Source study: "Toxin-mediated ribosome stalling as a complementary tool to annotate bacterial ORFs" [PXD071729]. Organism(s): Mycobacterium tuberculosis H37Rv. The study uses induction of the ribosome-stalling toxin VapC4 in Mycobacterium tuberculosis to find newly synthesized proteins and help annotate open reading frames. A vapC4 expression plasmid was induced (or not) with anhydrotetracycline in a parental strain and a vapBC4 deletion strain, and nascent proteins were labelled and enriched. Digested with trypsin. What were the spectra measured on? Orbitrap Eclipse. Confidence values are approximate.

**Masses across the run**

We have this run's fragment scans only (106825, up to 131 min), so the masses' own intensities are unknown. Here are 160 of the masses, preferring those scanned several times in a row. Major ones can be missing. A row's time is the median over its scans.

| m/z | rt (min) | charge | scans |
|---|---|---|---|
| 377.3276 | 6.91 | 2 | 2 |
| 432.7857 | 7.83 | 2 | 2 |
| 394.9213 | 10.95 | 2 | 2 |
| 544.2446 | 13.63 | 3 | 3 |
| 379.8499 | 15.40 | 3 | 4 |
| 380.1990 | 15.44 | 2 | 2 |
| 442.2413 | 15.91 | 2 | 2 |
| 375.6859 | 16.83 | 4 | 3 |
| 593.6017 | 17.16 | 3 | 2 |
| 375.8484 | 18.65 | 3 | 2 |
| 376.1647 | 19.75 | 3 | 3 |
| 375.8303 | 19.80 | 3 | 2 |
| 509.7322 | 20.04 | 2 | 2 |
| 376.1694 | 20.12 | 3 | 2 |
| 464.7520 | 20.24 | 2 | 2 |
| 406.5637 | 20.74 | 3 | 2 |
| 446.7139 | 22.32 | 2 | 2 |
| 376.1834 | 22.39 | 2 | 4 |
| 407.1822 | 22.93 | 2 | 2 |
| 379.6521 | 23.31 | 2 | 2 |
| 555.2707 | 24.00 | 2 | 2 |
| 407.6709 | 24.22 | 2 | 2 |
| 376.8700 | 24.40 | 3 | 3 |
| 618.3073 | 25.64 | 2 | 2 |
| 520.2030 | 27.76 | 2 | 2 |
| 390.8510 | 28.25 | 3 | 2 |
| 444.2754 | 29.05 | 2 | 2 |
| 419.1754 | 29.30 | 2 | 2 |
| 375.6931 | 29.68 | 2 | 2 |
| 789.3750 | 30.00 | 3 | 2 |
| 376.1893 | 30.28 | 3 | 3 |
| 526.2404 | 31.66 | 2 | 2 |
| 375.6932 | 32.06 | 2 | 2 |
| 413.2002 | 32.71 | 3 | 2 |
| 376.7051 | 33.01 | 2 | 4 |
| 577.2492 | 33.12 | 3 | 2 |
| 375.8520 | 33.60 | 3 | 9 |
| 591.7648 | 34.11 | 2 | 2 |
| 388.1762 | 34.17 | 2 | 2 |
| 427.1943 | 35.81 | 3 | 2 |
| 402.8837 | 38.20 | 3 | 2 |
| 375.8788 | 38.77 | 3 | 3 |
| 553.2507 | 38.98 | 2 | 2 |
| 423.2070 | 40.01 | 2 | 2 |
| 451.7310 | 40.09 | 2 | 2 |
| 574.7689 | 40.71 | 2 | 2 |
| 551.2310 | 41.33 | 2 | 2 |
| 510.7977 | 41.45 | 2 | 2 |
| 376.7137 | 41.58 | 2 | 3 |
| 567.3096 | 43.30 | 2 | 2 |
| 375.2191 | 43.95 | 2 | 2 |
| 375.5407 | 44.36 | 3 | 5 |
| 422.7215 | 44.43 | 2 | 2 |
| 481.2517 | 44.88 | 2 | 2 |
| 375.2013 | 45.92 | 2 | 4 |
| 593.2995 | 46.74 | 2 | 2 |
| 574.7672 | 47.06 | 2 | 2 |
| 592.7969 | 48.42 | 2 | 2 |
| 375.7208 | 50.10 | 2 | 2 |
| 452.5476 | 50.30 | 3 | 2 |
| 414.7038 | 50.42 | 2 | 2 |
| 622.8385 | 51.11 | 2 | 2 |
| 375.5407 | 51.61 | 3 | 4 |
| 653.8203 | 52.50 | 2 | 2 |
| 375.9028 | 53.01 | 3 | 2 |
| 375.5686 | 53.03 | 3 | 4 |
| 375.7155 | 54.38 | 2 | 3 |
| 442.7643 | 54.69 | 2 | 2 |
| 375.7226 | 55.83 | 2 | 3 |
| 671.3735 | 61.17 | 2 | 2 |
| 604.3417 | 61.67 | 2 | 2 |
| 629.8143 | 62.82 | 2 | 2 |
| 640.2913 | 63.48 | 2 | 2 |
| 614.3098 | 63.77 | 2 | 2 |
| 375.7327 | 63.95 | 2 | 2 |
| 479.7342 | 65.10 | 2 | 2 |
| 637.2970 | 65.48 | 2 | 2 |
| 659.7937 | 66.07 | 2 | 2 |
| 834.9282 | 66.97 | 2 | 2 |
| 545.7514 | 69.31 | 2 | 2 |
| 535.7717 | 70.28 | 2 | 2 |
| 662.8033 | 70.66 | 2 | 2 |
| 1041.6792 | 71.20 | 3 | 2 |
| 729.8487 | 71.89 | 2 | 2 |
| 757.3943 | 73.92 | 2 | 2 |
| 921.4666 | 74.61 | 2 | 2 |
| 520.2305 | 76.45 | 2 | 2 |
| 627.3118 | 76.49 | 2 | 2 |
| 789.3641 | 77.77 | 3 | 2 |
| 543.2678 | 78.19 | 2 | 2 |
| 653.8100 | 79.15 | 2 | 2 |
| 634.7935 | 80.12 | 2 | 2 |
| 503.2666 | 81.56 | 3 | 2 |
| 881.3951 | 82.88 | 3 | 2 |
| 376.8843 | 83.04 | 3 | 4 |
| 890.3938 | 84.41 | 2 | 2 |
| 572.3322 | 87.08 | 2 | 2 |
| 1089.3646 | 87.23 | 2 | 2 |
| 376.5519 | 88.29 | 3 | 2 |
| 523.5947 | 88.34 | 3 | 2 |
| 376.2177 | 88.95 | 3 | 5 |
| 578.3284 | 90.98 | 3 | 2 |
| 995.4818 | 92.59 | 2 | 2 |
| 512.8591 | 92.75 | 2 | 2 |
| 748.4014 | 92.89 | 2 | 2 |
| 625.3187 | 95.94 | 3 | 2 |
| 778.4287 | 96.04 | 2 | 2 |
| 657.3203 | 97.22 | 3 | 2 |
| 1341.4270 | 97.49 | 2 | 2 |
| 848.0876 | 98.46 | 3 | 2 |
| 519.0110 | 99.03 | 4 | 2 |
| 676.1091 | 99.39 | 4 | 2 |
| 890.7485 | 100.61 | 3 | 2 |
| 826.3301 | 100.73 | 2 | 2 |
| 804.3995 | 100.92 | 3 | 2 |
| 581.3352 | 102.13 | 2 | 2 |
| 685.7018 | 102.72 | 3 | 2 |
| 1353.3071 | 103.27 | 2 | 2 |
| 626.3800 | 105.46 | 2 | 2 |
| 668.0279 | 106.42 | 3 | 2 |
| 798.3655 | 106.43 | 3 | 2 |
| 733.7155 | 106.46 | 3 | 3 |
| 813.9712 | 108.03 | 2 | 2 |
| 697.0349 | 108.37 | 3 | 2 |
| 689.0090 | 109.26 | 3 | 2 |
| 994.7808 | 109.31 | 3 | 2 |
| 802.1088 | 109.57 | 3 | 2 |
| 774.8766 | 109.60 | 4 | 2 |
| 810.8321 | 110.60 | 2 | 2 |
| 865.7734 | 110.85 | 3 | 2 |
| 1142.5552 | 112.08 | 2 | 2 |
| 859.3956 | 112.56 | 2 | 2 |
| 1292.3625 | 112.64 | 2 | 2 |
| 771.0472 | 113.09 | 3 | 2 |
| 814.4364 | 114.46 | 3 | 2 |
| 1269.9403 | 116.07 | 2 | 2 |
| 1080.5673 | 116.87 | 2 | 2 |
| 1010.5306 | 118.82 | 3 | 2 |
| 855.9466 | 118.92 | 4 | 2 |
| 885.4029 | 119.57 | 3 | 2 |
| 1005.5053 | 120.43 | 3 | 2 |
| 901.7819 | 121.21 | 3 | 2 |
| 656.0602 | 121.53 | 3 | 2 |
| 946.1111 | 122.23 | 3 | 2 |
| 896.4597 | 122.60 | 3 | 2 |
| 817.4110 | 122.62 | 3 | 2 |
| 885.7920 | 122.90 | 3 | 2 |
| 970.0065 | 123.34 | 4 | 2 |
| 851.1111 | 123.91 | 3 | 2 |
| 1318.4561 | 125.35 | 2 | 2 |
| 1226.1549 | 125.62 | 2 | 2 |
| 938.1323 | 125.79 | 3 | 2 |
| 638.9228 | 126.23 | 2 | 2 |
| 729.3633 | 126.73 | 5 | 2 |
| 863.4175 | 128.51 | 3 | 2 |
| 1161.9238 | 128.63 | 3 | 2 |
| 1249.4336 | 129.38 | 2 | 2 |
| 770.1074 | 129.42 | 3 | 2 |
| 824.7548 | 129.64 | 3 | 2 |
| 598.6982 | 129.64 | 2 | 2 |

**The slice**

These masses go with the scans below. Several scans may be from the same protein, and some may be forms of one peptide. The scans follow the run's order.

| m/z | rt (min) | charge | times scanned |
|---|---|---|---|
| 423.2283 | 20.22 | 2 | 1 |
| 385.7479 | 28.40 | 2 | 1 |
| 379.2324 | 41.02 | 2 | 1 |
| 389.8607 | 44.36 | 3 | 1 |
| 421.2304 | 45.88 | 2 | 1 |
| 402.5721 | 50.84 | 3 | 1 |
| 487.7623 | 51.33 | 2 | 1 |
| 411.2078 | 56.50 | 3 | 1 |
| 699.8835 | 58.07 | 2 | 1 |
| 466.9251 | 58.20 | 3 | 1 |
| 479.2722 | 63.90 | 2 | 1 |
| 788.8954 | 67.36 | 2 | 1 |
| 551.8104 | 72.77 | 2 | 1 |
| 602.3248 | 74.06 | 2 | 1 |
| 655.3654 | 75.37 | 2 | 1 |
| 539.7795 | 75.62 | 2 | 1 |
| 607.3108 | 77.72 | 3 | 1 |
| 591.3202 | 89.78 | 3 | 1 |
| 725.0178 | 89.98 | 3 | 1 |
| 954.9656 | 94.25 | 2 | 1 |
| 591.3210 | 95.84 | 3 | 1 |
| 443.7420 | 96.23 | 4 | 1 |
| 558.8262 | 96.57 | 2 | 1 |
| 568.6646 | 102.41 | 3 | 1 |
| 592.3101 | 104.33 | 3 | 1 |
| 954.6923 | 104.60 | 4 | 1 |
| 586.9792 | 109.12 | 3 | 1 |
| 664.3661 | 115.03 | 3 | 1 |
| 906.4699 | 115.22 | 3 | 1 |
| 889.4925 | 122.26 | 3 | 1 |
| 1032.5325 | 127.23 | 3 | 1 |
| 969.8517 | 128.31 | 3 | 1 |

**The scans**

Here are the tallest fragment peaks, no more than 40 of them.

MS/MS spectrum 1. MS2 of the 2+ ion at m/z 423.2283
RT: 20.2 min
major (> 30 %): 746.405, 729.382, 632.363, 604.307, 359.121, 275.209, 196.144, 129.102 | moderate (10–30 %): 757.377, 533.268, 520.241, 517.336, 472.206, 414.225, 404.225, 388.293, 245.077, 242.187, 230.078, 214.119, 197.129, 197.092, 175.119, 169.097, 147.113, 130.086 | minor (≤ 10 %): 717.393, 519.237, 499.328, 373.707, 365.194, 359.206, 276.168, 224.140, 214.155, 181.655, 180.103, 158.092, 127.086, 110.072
Candidate peptides:
1) QLAEQTR, probability 0.99
Fragment ions: y(5) at 604.307; y(4) at 533.268; y(3) at 404.225; y(1) at 175.119; precursor-H2O++ at 414.225; y(6) at 717.393; y(2) at 276.168; b(2)-H2O at 224.140; a(2) at 214.155; y(1)-NH3 at 158.092

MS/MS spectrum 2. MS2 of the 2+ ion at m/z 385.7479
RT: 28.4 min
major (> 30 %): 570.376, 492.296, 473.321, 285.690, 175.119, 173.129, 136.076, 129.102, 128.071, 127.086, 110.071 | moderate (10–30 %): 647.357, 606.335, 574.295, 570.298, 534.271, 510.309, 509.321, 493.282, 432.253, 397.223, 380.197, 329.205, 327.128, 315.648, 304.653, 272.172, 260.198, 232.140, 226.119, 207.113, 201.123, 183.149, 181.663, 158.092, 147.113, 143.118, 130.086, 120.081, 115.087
Candidate peptides:
1) LSPGLKR, probability 0.95
Fragment ions: y(1) at 175.119; y(5)++ at 285.690; y(5) at 570.376; a(2) at 173.129; y(4) at 473.321; y(1)-NH3 at 158.092; y(6)++ at 329.205; b(2) at 201.123

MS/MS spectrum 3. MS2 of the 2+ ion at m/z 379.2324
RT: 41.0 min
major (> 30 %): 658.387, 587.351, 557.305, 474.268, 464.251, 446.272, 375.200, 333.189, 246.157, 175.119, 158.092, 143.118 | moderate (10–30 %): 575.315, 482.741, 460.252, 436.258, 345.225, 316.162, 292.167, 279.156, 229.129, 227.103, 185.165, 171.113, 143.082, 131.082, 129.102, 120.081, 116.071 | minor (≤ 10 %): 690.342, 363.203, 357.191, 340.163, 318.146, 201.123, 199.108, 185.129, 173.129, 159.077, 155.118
Candidate peptides:
1) VALVEAR, probability 0.99
Fragment ions: y(1) at 175.119; y(2) at 246.157; y(5) at 587.351; a(2) at 143.118; y(6) at 658.387; y(4) at 474.268; y(1)-NH3 at 158.092; y(3) at 375.200; y(2)-NH3 at 229.129; b(2) at 171.113; y(3)-H2O at 357.191; int. AL at 185.129

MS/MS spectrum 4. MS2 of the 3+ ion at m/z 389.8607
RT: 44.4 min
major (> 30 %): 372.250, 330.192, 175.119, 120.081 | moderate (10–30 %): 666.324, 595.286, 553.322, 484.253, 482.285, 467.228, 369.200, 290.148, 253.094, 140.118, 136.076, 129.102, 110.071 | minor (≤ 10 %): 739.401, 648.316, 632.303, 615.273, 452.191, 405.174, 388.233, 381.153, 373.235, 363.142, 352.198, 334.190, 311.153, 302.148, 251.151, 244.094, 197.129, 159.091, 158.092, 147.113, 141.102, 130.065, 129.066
Candidate peptides:
1) NEGQWALGHR, probability 0.99
Fragment ions: y(1) at 175.119; imm. H at 110.071; y(3) at 369.200; y(4) at 482.285; y(5) at 553.322; imm. W at 159.091; y(6) at 739.401; y(1)-NH3 at 158.092; b(2) at 244.094

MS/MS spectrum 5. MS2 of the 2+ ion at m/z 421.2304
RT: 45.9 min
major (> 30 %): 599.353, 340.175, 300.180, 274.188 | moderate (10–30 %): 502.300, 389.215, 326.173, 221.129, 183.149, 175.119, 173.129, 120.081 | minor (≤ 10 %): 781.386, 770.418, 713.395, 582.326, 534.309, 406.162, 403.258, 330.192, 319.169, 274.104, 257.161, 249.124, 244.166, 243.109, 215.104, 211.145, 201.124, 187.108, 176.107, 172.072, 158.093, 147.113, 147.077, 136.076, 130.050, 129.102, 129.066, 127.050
Candidate peptides:
1) AGNPLDVR, probability 0.99
Fragment ions: y(2) at 274.188; y(5) at 599.353; y(5)++ at 300.180; y(3) at 389.215; y(1) at 175.119; y(4) at 502.300; int. PLD at 326.173; int. PL-CO at 183.149; b(2) at 129.066; b(3) at 243.109; y(7) at 770.418; y(6) at 713.395; int. GN at 172.072; y(2)-NH3 at 257.161; y(5)-NH3 at 582.326; int. DV-CO at 187.108; y(1)-NH3 at 158.093; int. DV at 215.104; int. PL at 211.145

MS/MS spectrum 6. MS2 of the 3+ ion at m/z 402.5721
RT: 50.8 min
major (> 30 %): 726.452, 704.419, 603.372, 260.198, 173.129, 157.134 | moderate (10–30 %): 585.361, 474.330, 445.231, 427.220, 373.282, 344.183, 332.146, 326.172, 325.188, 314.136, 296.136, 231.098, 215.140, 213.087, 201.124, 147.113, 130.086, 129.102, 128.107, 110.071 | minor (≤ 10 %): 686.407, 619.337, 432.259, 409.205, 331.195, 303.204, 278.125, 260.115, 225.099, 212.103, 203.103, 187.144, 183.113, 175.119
Candidate peptides:
1) ALASHPNIVGVK, probability 0.90
Fragment ions: y(7) at 726.452; a(2) at 157.134; y(1) at 147.113; y(1)-H2O at 129.102; imm. H at 110.071; y(1)-NH3 at 130.086; b(4)-H2O at 325.188; int. ASH at 296.136; int. ASH-H2O at 278.125; y(8)++ at 432.259; y(3) at 303.204
Apparently also in the isolation window: VTETLLK, 2+, precursor 402.25. Ions: b(2) at 201.124; y(2) at 260.198; y(3) at 373.282; y(4) at 474.330; y(5) at 603.372; y(6) at 704.419

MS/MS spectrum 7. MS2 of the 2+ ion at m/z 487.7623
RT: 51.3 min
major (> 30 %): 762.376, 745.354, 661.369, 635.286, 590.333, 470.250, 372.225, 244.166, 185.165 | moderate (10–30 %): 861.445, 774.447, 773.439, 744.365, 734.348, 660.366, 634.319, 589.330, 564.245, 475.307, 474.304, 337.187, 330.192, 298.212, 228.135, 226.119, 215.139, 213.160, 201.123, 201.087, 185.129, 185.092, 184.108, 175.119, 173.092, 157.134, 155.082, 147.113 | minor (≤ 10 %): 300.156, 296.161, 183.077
Candidate peptides:
1) SNSDITLPK, probability 0.90
Fragment ions: y(2) at 244.166; y(7) at 773.439; y(1) at 147.113

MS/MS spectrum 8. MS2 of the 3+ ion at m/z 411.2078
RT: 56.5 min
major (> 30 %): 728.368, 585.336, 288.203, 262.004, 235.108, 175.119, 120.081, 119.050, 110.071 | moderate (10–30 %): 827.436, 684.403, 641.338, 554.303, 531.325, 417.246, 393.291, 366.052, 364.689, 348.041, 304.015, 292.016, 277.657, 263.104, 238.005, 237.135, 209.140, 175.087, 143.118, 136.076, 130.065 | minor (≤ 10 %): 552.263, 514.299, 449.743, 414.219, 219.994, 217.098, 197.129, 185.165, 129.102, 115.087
Candidate peptides:
1) DFAAVSSHELR, probability 0.99
Fragment ions: a(2) at 235.108; y(6) at 728.368; imm. F at 120.081; y(2) at 288.203; imm. H at 110.071; y(1) at 175.119; y(6)++ at 364.689; y(5) at 641.338; y(3) at 417.246; y(4)++ at 277.657; y(7) at 827.436; y(4) at 554.303; b(2) at 263.104; y(8)++ at 449.743; y(7)++ at 414.219

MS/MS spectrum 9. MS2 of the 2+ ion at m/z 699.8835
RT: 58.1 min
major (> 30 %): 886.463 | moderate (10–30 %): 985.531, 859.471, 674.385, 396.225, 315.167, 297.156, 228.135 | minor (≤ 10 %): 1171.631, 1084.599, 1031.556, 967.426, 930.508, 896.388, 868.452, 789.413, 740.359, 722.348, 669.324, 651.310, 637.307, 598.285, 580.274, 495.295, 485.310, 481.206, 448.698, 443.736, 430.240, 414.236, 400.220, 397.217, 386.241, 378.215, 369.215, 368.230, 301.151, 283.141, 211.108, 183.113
Candidate peptides:
1) LNSVVPDGAGTVAAK, probability 0.90
Fragment ions: y(10) at 886.463; y(11) at 985.531; b(4)-H2O at 396.225; b(3)-H2O at 297.156; b(3) at 315.167; b(2) at 228.135; y(8) at 674.385; y(13) at 1171.631; b(4) at 414.236; y(10)++ at 443.736; int. NSV at 301.151; int. NSVV at 400.220; y(10)-H2O at 868.452; y(12) at 1084.599; y(9) at 789.413; a(4) at 386.241; int. NSV-H2O at 283.141; b(5)-H2O at 495.295; b(2)-NH3 at 211.108
Apparently also in the isolation window: GAHTGAAASGDAVTAPMQGTVVK, 3+, precursor 699.69. Ions: b(8) at 637.307; y(8) at 859.471; b(11) at 896.388; y(9) at 930.508; b(12) at 967.426; y(10) at 1031.556

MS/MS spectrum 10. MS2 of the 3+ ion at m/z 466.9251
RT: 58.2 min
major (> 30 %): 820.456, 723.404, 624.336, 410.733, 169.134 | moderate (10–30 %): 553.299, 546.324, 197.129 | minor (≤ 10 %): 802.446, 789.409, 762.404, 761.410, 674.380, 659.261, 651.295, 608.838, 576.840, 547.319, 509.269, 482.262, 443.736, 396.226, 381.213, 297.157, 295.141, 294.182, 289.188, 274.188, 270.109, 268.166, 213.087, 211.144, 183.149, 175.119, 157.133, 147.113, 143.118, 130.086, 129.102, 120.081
Same neutral mass as scan 9, in a different charge state and at about the same time. Shared peaks include scan 9's y(8), y(9) and y(10)++.
Candidate peptides:
1) LNSVVPDGAGTVAAK, probability 0.90
Fragment ions: y(6) at 546.324; y(1) at 147.113; y(1)-H2O at 129.102; y(8) at 674.380; y(10)++ at 443.736; y(9) at 789.409; b(3)-H2O at 297.157; b(4)-H2O at 396.226; y(1)-NH3 at 130.086; y(3) at 289.188

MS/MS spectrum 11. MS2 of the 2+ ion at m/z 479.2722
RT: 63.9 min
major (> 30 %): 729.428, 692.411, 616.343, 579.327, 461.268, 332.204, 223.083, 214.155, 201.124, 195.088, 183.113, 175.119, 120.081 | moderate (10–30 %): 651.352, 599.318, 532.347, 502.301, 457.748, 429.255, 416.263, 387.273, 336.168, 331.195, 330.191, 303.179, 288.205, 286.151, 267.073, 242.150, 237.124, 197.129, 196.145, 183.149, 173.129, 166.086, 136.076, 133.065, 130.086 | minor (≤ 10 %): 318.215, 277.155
Candidate peptides:
1) EVLNDVIR, probability 0.99
Fragment ions: y(5) at 616.343; y(6) at 729.428; a(2) at 201.124; y(1) at 175.119; y(4) at 502.301; y(3) at 387.273; y(2) at 288.205; y(5)-NH3 at 599.318

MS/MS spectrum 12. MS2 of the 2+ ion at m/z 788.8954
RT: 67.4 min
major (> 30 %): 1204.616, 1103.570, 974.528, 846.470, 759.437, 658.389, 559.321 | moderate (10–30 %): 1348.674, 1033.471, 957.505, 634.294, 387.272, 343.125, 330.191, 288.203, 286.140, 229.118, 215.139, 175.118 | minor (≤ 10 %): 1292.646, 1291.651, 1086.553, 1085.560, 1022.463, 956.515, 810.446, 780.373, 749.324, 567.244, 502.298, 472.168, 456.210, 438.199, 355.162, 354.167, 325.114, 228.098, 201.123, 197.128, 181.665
Candidate peptides:
1) LDGSTEQSTVGDVLR, probability 0.99
Fragment ions: y(8) at 846.470; y(9) at 974.528; y(5) at 559.321; y(7) at 759.437; y(10) at 1103.570; y(11) at 1204.616; y(6) at 658.389; y(3) at 387.272; y(9)-NH3 at 957.505; b(2) at 229.118; b(3) at 286.140; y(1) at 175.118; y(13) at 1348.674; y(2) at 288.203; y(10)-NH3 at 1086.553; a(2) at 201.123; b(4)-H2O at 355.162; y(10)-H2O at 1085.560; y(4) at 502.298; y(12) isotope at 1292.646; y(12) at 1291.651; y(9)-H2O at 956.515; b(5)-H2O at 456.210

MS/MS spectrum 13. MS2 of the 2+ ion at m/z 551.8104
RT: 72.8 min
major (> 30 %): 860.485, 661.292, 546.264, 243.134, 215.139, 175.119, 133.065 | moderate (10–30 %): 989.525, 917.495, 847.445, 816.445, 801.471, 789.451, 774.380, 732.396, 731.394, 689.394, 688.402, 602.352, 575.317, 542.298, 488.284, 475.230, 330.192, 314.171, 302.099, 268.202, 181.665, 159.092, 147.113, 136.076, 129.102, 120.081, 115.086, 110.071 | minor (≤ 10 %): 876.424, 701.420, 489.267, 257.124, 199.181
Candidate peptides:
1) IEATLSALER, probability 0.99
Fragment ions: y(8) at 860.485; a(2) at 215.139; b(2) at 243.134; y(1) at 175.119; y(7) at 789.451; y(5) at 575.317; y(9) at 989.525; y(6) at 688.402; y(4) at 488.284; b(3) at 314.171
Apparently also in the isolation window: AADDAVYTALDANADR, 3+, precursor 551.26. Ions: y(4) at 475.230; y(5) at 546.264; y(6) at 661.292; y(7) at 774.380

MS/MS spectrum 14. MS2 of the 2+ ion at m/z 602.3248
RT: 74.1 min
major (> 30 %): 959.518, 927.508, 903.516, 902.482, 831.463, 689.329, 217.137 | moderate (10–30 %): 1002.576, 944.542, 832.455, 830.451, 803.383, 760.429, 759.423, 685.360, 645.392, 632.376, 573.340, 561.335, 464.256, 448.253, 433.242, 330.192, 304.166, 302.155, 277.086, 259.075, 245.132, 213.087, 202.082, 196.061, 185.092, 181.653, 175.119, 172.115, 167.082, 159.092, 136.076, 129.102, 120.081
Candidate peptides:
1) MIGAGELVSAAGK, probability 0.90
Fragment ions: a(2) at 217.137; y(11) at 959.518; y(10) at 902.482; y(9) at 831.463; y(5) at 433.242; y(1)-H2O at 129.102; b(2) at 245.132; b(3) at 302.155; y(7) at 645.392

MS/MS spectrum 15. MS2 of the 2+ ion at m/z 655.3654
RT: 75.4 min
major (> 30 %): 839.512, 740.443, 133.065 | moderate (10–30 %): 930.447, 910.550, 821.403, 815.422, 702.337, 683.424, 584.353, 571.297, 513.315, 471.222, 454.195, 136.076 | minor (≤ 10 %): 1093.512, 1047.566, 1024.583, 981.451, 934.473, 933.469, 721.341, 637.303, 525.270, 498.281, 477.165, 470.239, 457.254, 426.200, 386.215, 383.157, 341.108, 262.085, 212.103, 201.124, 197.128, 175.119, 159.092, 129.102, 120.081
Candidate peptides:
1) N(+0.98)GLNAVGVAPIAGR, probability 0.98
Fragment ions: y(8) at 740.443; y(9) at 839.512; y(6) at 584.353; y(10) at 910.550; y(5) at 513.315; b(5) at 471.222; y(7) at 683.424; b(5)-NH3 at 454.195; y(1) at 175.119; b(4)-NH3 at 383.157

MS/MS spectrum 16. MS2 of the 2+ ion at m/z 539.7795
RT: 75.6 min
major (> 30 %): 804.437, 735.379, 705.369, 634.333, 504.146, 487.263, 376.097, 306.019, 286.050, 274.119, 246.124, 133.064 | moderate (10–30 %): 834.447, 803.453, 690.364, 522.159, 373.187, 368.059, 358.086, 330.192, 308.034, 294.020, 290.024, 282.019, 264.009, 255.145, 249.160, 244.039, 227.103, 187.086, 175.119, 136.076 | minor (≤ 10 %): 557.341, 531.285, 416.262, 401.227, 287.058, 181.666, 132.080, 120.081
Candidate peptides:
1) (+42.01)-TTVGFDVAAR, probability 0.90
Fragment ions: y(7) at 735.379; y(1) at 175.119; b(2)-H2O at 227.103; y(8) at 834.447; imm. F at 120.081; y(4) at 416.262; y(5) at 531.285
Apparently also in the isolation window: SWVAFGASPR, 2+, precursor 539.28. Ions: b(2) at 274.119; b(3) at 373.187; y(5) at 487.263; y(6) at 634.333; y(7) at 705.369; y(8) at 804.437

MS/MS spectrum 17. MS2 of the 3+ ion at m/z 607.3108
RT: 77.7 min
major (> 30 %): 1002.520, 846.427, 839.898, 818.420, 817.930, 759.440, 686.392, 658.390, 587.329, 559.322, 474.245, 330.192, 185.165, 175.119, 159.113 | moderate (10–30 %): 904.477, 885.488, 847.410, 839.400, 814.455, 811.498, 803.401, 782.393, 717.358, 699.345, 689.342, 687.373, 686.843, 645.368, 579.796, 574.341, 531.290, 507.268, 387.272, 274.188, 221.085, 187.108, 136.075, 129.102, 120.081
Against scan 12, the neutral mass is about 243.13 Da heavier. Shared peaks include scan 12's y(1), y(3), y(5), y(6) and y(7).
Candidate peptides:
1) SRLDGSTEQSTVGDVLR, probability 0.90
Fragment ions: y(5) at 559.322; y(1) at 175.119; y(6) at 658.390; y(7) at 759.440; b(7) at 717.358; b(7)-H2O at 699.345; y(3) at 387.272

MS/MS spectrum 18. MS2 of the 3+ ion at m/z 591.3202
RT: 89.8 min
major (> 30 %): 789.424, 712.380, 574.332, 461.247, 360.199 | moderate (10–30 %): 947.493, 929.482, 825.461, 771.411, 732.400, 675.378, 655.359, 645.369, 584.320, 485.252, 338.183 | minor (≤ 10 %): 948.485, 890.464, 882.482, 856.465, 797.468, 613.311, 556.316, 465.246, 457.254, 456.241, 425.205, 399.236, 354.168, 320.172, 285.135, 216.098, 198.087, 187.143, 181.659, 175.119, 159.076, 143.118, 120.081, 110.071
Candidate peptides:
1) VTHFVAGIGTGGTITGAGR, probability 0.99
Fragment ions: y(5) at 461.247; y(6) at 574.332; y(4) at 360.199; b(7) at 712.380; y(9) at 789.424; y(8) at 732.400; b(4) at 485.252; b(8) at 825.461; y(7) at 675.378; b(5) at 584.320; y(9)-H2O at 771.411; b(3) at 338.183; y(11)-H2O at 929.482; b(6) at 655.359; y(11) at 947.493; b(9) at 882.482; y(10) at 890.464; imm. H at 110.071; y(1) at 175.119; y(11)-H2O++ at 465.246; int. HF at 285.135; a(4) at 457.254; b(3)-H2O at 320.172; y(6)-H2O at 556.316; int. GTG-H2O at 198.087; int. GTG at 216.098; int. GT at 159.076; a(8) at 797.468; imm. F at 120.081

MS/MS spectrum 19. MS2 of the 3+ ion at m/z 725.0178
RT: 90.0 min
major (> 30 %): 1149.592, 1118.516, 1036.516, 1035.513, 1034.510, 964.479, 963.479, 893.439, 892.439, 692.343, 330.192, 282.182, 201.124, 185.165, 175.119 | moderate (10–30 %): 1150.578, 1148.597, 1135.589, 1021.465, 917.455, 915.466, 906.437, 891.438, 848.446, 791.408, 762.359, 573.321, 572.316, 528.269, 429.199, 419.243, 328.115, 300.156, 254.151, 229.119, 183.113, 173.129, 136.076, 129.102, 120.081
Candidate peptides:
1) VEAEVLSQAQPDDVSADMLR, probability 0.99
Fragment ions: y(10) at 1118.516; y(6) at 692.343; y(1) at 175.119; a(2) at 201.124; y(8) at 906.437; y(7) at 791.408; int. PDD at 328.115; b(2) at 229.119; b(3) at 300.156; y(9) at 1021.465; b(5) at 528.269; y(3) at 419.243; b(4) at 429.199

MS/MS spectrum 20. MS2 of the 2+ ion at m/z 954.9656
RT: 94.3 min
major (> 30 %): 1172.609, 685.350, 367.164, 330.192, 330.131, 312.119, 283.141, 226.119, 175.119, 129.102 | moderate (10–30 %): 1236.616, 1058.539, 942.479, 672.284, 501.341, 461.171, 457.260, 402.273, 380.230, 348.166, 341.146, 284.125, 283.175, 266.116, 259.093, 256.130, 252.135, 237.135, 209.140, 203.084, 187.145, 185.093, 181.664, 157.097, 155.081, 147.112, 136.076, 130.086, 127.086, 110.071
Candidate peptides:
1) EEAMLVGGSC(+57.02)GM(+15.99)AVVAALK, probability 0.90
Fragment ions: b(3) at 330.131; b(3)-H2O at 312.119; y(13)-CH4SO at 1172.609; y(1)-H2O at 129.102; y(5) at 501.341; y(4) at 402.273; y(1) at 147.112; b(2) at 259.093; y(13) at 1236.616; b(4) at 461.171; y(1)-NH3 at 130.086

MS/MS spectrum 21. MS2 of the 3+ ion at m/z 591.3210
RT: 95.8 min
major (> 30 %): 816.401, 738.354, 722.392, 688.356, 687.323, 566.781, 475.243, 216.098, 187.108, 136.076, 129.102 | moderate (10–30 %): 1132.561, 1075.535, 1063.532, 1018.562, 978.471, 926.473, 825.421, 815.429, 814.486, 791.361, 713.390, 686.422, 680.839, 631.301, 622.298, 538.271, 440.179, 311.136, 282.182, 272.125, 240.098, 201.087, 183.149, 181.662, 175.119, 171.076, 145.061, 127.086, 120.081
Candidate peptides:
1) SGALPALVHTHPSETVR, probability 0.99
Fragment ions: int. VHTH at 475.243; b(3) at 216.098; y(13)++ at 722.392; y(6) at 688.356; y(1) at 175.119; y(9) at 1063.532; y(7) at 825.421; y(8) at 926.473; b(2) at 145.061; int. ALP at 282.182; y(13)-H2O++ at 713.390

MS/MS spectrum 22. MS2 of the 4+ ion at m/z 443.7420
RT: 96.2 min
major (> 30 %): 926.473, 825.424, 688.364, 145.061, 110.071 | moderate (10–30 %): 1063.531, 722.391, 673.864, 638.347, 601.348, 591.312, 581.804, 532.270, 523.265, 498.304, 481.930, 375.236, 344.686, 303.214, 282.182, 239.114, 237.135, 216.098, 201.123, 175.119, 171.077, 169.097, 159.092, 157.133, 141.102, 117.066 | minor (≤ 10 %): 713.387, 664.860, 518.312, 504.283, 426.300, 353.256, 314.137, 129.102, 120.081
The same neutral mass as scan 21, in a different charge state and at about the same time. Shared peaks include that scan's b(2), b(3), y(1), y(6), y(7), y(8), y(9) and y(13)++.
Candidate peptides:
1) SGALPALVHTHPSETVR, probability 0.99
Fragment ions: y(6) at 688.364; y(8) at 926.473; y(7) at 825.424; imm. H at 110.071; b(2) at 145.061; int. PA at 169.097; y(6)++ at 344.686; y(5) at 591.312; int. ALP at 282.182; b(3) at 216.098; y(1) at 175.119; y(9)++ at 532.270; y(12)++ at 673.864; y(9) at 1063.531; y(9)-H2O++ at 523.265; int. PA-CO at 141.102; y(13)+++ at 481.930; int. HT at 239.114; a(2) at 117.066; y(11)++ at 638.347; y(13)++ at 722.391; int. VH at 237.135; y(10)++ at 581.804; y(3) at 375.236; int. TV at 201.123; y(4) at 504.283; int. PSE at 314.137; y(12)-H2O++ at 664.860; y(13)-H2O++ at 713.387; int. PALVH at 518.312

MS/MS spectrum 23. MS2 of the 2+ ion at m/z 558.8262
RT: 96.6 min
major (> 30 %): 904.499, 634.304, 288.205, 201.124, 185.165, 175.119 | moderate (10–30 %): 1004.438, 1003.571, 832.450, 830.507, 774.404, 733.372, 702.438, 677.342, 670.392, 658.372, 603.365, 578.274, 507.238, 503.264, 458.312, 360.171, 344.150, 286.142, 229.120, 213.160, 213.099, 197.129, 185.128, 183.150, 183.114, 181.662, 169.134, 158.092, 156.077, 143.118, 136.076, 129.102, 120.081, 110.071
Candidate peptides:
1) IVSDVAMILR, probability 0.99
Fragment ions: y(8) at 904.499; y(1) at 175.119; a(2) at 185.165; y(2) at 288.205; y(5) at 603.365; y(6) at 702.438; y(1)-NH3 at 158.092; b(2) at 213.160; y(9) at 1003.571; int. DVA at 286.142

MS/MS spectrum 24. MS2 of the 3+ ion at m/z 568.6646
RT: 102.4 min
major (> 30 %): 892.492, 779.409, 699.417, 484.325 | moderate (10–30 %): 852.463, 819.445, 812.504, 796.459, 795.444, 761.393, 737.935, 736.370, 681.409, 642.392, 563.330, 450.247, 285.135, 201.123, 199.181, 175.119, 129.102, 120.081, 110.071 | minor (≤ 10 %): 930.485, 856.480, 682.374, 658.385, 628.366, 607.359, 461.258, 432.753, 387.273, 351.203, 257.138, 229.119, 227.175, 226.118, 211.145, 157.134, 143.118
Candidate peptides:
1) IAQHISELIGGTPLVR, probability 0.99
Fragment ions: y(7) at 699.417; b(7) at 779.409; b(8) at 892.492; y(4) at 484.325; imm. H at 110.071; y(1) at 175.119; y(7)-H2O at 681.409; y(6) at 642.392; b(5) at 563.330; b(4) at 450.247; int. IS at 201.123; int. LI-CO at 199.181; b(7)-H2O at 761.393; y(8) at 812.504; a(2) at 157.134; int. LI at 227.175; y(3) at 387.273; int. PL at 211.145

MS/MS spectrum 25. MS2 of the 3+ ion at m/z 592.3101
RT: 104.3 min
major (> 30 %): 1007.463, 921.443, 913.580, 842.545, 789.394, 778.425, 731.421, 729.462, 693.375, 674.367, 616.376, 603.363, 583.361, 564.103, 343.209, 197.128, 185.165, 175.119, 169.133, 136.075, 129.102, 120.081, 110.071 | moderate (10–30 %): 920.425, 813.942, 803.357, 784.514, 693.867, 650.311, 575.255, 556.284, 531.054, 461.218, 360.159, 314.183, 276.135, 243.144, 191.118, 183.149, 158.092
Candidate peptides:
1) VM(+15.99)AADAIDAAVQFIPAR, probability 0.90
Fragment ions: y(1) at 175.119; imm. F at 120.081; y(6) at 731.421; y(5) at 603.363; y(3) at 343.209; b(8) at 803.357; b(6) at 575.255; y(13)++ at 693.867; y(1)-NH3 at 158.092

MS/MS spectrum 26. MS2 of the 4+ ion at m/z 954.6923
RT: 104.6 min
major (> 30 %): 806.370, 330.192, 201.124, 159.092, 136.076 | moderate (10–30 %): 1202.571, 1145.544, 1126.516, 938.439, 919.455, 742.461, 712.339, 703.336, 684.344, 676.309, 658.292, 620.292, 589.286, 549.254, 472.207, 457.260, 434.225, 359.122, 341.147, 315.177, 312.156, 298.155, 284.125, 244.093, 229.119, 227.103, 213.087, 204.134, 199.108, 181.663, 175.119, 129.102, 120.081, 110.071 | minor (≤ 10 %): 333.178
Candidate peptides:
1) DIDGAWKPDQYANPEGPASHYVTTGPEIWADTEGK, probability 0.90
Fragment ions: a(2) at 201.124; imm. Y at 136.076; y(7) at 806.370; imm. W at 159.092; y(6) at 620.292; y(1)-H2O at 129.102; int. PE at 227.103; y(2) at 204.134; int. PDQ at 341.147; y(4) at 434.225; y(5) at 549.254; int. PEG at 284.125; imm. H at 110.071; b(5) at 472.207; int. PE-CO at 199.108; y(8) at 919.455; y(10) at 1145.544; b(2) at 229.119; int. DQ at 244.093; b(6) at 658.292; b(10) at 1126.516; int. PD at 213.087; y(11) at 1202.571; y(3) at 333.178

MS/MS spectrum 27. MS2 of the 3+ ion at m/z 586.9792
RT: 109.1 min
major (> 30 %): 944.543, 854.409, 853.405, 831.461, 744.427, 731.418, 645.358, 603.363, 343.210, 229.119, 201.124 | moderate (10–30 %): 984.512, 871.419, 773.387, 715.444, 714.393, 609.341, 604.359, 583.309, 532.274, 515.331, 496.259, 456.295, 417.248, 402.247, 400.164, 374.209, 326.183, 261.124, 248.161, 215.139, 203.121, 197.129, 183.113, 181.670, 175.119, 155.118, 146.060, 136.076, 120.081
Against scan 25, this peptide measures about 15.99 Da lighter. Shared peaks include that scan's y(1), y(3), y(5) and y(6).
Candidate peptides:
1) VMAADAIDAAVQFIPAR, probability 0.90
Fragment ions: y(6) at 731.418; y(5) at 603.363; y(3) at 343.210; y(1) at 175.119; imm. F at 120.081; a(2) at 203.121; y(4) at 456.295; y(3)-NH3 at 326.183; y(6)-NH3 at 714.393
Apparently also in the isolation window: DLLSVLDIER, 2+, precursor 586.83. Ions: b(2) at 229.119; y(3) at 417.248; y(4) at 532.274; y(5) at 645.358; y(6) at 744.427; y(7) at 831.461; y(8) at 944.543

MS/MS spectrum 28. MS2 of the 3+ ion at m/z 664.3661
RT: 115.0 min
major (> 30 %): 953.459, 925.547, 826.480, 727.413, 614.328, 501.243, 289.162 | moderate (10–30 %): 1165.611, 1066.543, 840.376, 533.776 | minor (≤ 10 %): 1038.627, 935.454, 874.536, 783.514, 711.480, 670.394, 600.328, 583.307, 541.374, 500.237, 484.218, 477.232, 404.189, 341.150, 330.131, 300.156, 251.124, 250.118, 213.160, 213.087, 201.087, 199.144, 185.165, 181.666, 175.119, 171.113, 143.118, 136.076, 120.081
Candidate peptides:
1) VAEEAGPDALIVVLLPDGGR, probability 0.99
Fragment ions: y(5) at 501.243; y(7) at 727.413; y(6) at 614.328; y(3) at 289.162; y(8) at 826.480; b(10) at 953.459; y(9) at 925.547; b(11) at 1066.543; b(9) at 840.376; b(12) at 1165.611; y(5)++ at 251.124; b(2) at 171.113; y(5)-NH3 at 484.218; y(1) at 175.119; int. AE at 201.087; b(3) at 300.156; a(2) at 143.118; int. AEE at 330.131; y(10) at 1038.627; int. IV at 213.160; b(10)-H2O at 935.454; int. PD at 213.087; y(4) at 404.189; int. IV-CO at 185.165; b(5) at 500.237; int. VV at 199.144

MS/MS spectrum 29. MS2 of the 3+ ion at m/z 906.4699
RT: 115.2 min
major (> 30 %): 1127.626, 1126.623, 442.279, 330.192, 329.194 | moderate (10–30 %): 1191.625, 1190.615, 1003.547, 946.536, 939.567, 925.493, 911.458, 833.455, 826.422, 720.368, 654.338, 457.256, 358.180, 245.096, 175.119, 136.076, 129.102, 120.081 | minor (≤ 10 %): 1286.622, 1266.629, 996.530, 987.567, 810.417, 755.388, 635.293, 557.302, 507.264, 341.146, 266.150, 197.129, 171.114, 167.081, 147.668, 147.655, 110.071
Candidate peptides:
1) GLQAHFTAVADATELPM(+15.99)LLYDIPGR isolated at M+2, probability 0.99
Fragment ions: y(3) at 329.194; y(10)-CH4SO isotope at 1127.626; y(10)-CH4SO at 1126.623; y(4) at 442.279; y(1) at 175.119; b(9) at 925.493; int. PM(+15.99) at 245.096; y(10) isotope at 1191.625; b(8) at 826.422; y(6) at 720.368; y(7) at 833.455; y(10) at 1190.615; imm. F at 120.081; imm. Y at 136.076; b(6) at 654.338; int. LPM(+15.99) at 358.180; y(8) at 946.536; b(5) at 507.264; b(10) at 996.530; y(5) at 557.302; b(7) at 755.388; b(13)-NH3 at 1266.629; imm. H at 110.071; b(2) at 171.114

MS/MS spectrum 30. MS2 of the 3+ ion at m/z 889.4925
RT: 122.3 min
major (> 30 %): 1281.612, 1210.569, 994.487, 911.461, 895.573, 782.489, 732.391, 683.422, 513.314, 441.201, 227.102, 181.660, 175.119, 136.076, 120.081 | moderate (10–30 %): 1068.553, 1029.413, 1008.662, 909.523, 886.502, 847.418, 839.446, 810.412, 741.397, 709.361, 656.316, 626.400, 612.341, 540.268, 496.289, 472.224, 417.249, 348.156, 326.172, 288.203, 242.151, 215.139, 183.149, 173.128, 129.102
Candidate peptides:
1) IYPDLDVSLVPSPTC(+57.02)IIVGLPAGLR isolated at M+1, probability 0.90
Fragment ions: y(7) at 683.422; y(8) at 782.489; y(9) at 895.573; int. PDLD at 441.201; y(5) at 513.314; imm. Y at 136.076; y(1) at 175.119; y(6) at 626.400; int. PDLDV at 540.268; y(2) at 288.203; y(10) at 1008.662; int. PTC(+57.02)I at 472.224; y(5)-NH3 at 496.289; int. PDL at 326.172; int. AGL at 242.151

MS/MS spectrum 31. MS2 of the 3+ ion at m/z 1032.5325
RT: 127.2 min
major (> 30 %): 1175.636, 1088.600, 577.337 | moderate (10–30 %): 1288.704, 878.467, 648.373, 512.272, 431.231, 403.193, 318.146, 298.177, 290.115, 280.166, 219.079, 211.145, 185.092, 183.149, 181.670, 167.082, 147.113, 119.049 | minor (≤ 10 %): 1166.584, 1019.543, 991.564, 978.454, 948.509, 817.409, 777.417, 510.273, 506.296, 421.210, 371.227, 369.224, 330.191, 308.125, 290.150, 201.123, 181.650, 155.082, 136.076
Candidate peptides:
1) YGSLISDVLAM(+15.99)AASDPSLLSPITEAPGYLK, probability 0.90
Fragment ions: y(5) at 577.337; y(10) at 1088.600; y(11) at 1175.636; y(6) at 648.373; y(8) at 878.467; int. PGY at 318.146; int. PI-CO at 183.149; int. PS-H2O at 167.082; int. PSL-H2O at 280.166; b(3)-H2O at 290.115; int. PS at 185.092; int. PSL at 298.177; int. PITEA at 512.272; int. AM(+15.99) at 219.079; int. VLAM(+15.99) at 431.231; int. PI at 211.145; y(1) at 147.113; b(3) at 308.125; y(7) at 777.417; b(9) at 948.509; int. SL at 201.123; b(10) at 1019.543; int. PG at 155.082; imm. Y at 136.076; b(8)-H2O at 817.409; b(11) at 1166.584; int. GSLI at 371.227; b(4) at 421.210

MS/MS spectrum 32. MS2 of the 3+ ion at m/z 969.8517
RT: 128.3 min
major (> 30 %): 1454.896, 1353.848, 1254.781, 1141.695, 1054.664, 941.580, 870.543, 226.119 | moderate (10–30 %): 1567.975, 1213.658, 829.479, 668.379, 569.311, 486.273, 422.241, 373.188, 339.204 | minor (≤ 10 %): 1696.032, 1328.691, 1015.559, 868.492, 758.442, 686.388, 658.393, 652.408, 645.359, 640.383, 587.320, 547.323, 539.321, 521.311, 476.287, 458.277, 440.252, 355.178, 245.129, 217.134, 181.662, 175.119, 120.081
Candidate peptides:
1) VVLGSPLAGESLDEVLDPTWAIEEIVR, probability 0.90
Fragment ions: y(10) at 1213.658; y(7) at 829.479; y(1) at 175.119; y(11) at 1328.691; y(8) at 1015.559; y(6) at 758.442; y(5) at 645.359
Apparently also in the isolation window: FPQLTVLSIAPLLASTIR, 2+, precursor 970.58. Ions: b(2) at 245.129; b(3) at 373.188; y(4) at 476.287; b(4) at 486.273; y(5) at 547.323; b(5) at 587.320; b(6) at 686.388; y(8) at 870.543; y(9) at 941.580; y(10) at 1054.664; y(11) at 1141.695; y(12) at 1254.781; y(13) at 1353.848; y(14) at 1454.896; y(15) at 1567.975; y(16) at 1696.032

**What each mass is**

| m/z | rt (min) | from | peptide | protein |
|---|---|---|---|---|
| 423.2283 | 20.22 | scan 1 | QLAEQTR | prrB |
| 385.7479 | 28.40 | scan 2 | LSPGLKR | glpD2 |
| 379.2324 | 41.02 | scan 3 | VALVEAR | glpD2 |
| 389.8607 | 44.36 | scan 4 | NEGQWALGHR | sir |
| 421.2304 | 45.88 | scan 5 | AGNPLDVR | sir |
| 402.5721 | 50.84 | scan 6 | ALASHPNIVGVK | dapA |
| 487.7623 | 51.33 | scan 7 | SNSDITLPK | prrB |
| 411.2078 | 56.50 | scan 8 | DFAAVSSHELR | prrB |
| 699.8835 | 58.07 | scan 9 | LNSVVPDGAGTVAAK | cbs |
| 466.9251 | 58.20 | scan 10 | LNSVVPDGAGTVAAK | cbs |
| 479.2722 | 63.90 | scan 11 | EVLNDVIR | prrB |
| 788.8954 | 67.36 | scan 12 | LDGSTEQSTVGDVLR | cbs |
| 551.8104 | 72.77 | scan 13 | IEATLSALER | prrB |
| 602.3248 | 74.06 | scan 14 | MIGAGELVSAAGK | cbs |
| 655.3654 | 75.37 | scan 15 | N(+0.98)GLNAVGVAPIAGR | sir |
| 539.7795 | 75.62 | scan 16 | (+42.01)-TTVGFDVAAR | dapA |
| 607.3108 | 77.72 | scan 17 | SRLDGSTEQSTVGDVLR | cbs |
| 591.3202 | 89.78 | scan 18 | VTHFVAGIGTGGTITGAGR | cbs |
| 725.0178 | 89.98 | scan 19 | VEAEVLSQAQPDDVSADMLR | glpD2 |
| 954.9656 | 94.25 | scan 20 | EEAMLVGGSC(+57.02)GM(+15.99)AVVAALK | cbs |
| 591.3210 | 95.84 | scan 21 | SGALPALVHTHPSETVR | cbs |
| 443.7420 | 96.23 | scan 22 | SGALPALVHTHPSETVR | cbs |
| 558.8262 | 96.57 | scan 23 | IVSDVAMILR | glpD2 |
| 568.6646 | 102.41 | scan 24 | IAQHISELIGGTPLVR | cbs |
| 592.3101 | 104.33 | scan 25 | VM(+15.99)AADAIDAAVQFIPAR | glpD2 |
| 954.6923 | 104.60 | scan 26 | DIDGAWKPDQYANPEGPASHYVTTGPEIWADTEGK | cbs |
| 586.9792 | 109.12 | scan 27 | VMAADAIDAAVQFIPAR | glpD2 |
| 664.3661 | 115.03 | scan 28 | VAEEAGPDALIVVLLPDGGR | cbs |
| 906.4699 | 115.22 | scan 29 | GLQAHFTAVADATELPM(+15.99)LLYDIPGR isolated at M+2 | dapA |
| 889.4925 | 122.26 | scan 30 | IYPDLDVSLVPSPTC(+57.02)IIVGLPAGLR isolated at M+1 | prrB |
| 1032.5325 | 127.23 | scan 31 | YGSLISDVLAM(+15.99)AASDPSLLSPITEAPGYLK | glpD2 |
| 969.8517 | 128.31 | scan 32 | VVLGSPLAGESLDEVLDPTWAIEEIVR | sir |

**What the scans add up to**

- Scans 1, 7, 8, 11, 13 and 30: 6 peptides of Sensor-type histidine kinase PrrB (prrB, P9WGK7). These scans cover residues 92-100, 178-184, 233-243, 268-275, 280-289 and 320-344 of its 446 residues.
- Scans 2, 3, 19, 23, 25, 27 and 31: 6 peptides of Glycerol-3-phosphate dehydrogenase 2 (glpD2, P9WN79). These scans cover residues 61-67, 164-170, 279-288, 393-409, 454-483 and 549-568 of its 585 residues.
- Scans 4, 5, 15 and 32: 4 peptides of Sulfite reductase [ferredoxin] (sir, P9WJ03). These scans cover residues 11-20, 32-39, 167-193 and 339-352 of its 555 residues.
- Scans 6, 16 and 29: 3 peptides of 4-hydroxy-tetrahydrodipicolinate synthase (dapA, P9WP25). These scans cover residues 2-11, 124-148 and 160-171 of its 300 residues.
- Scans 9, 10, 12, 14, 17, 18, 20, 21, 22, 24, 26 and 28: 10 peptides of Probable cystathionine beta-synthase Rv1077 (cbs, P9WP51). These scans cover residues 3-33, 138-191, 261-299, 319-335, 338-354 and 416-428 of its 464 residues.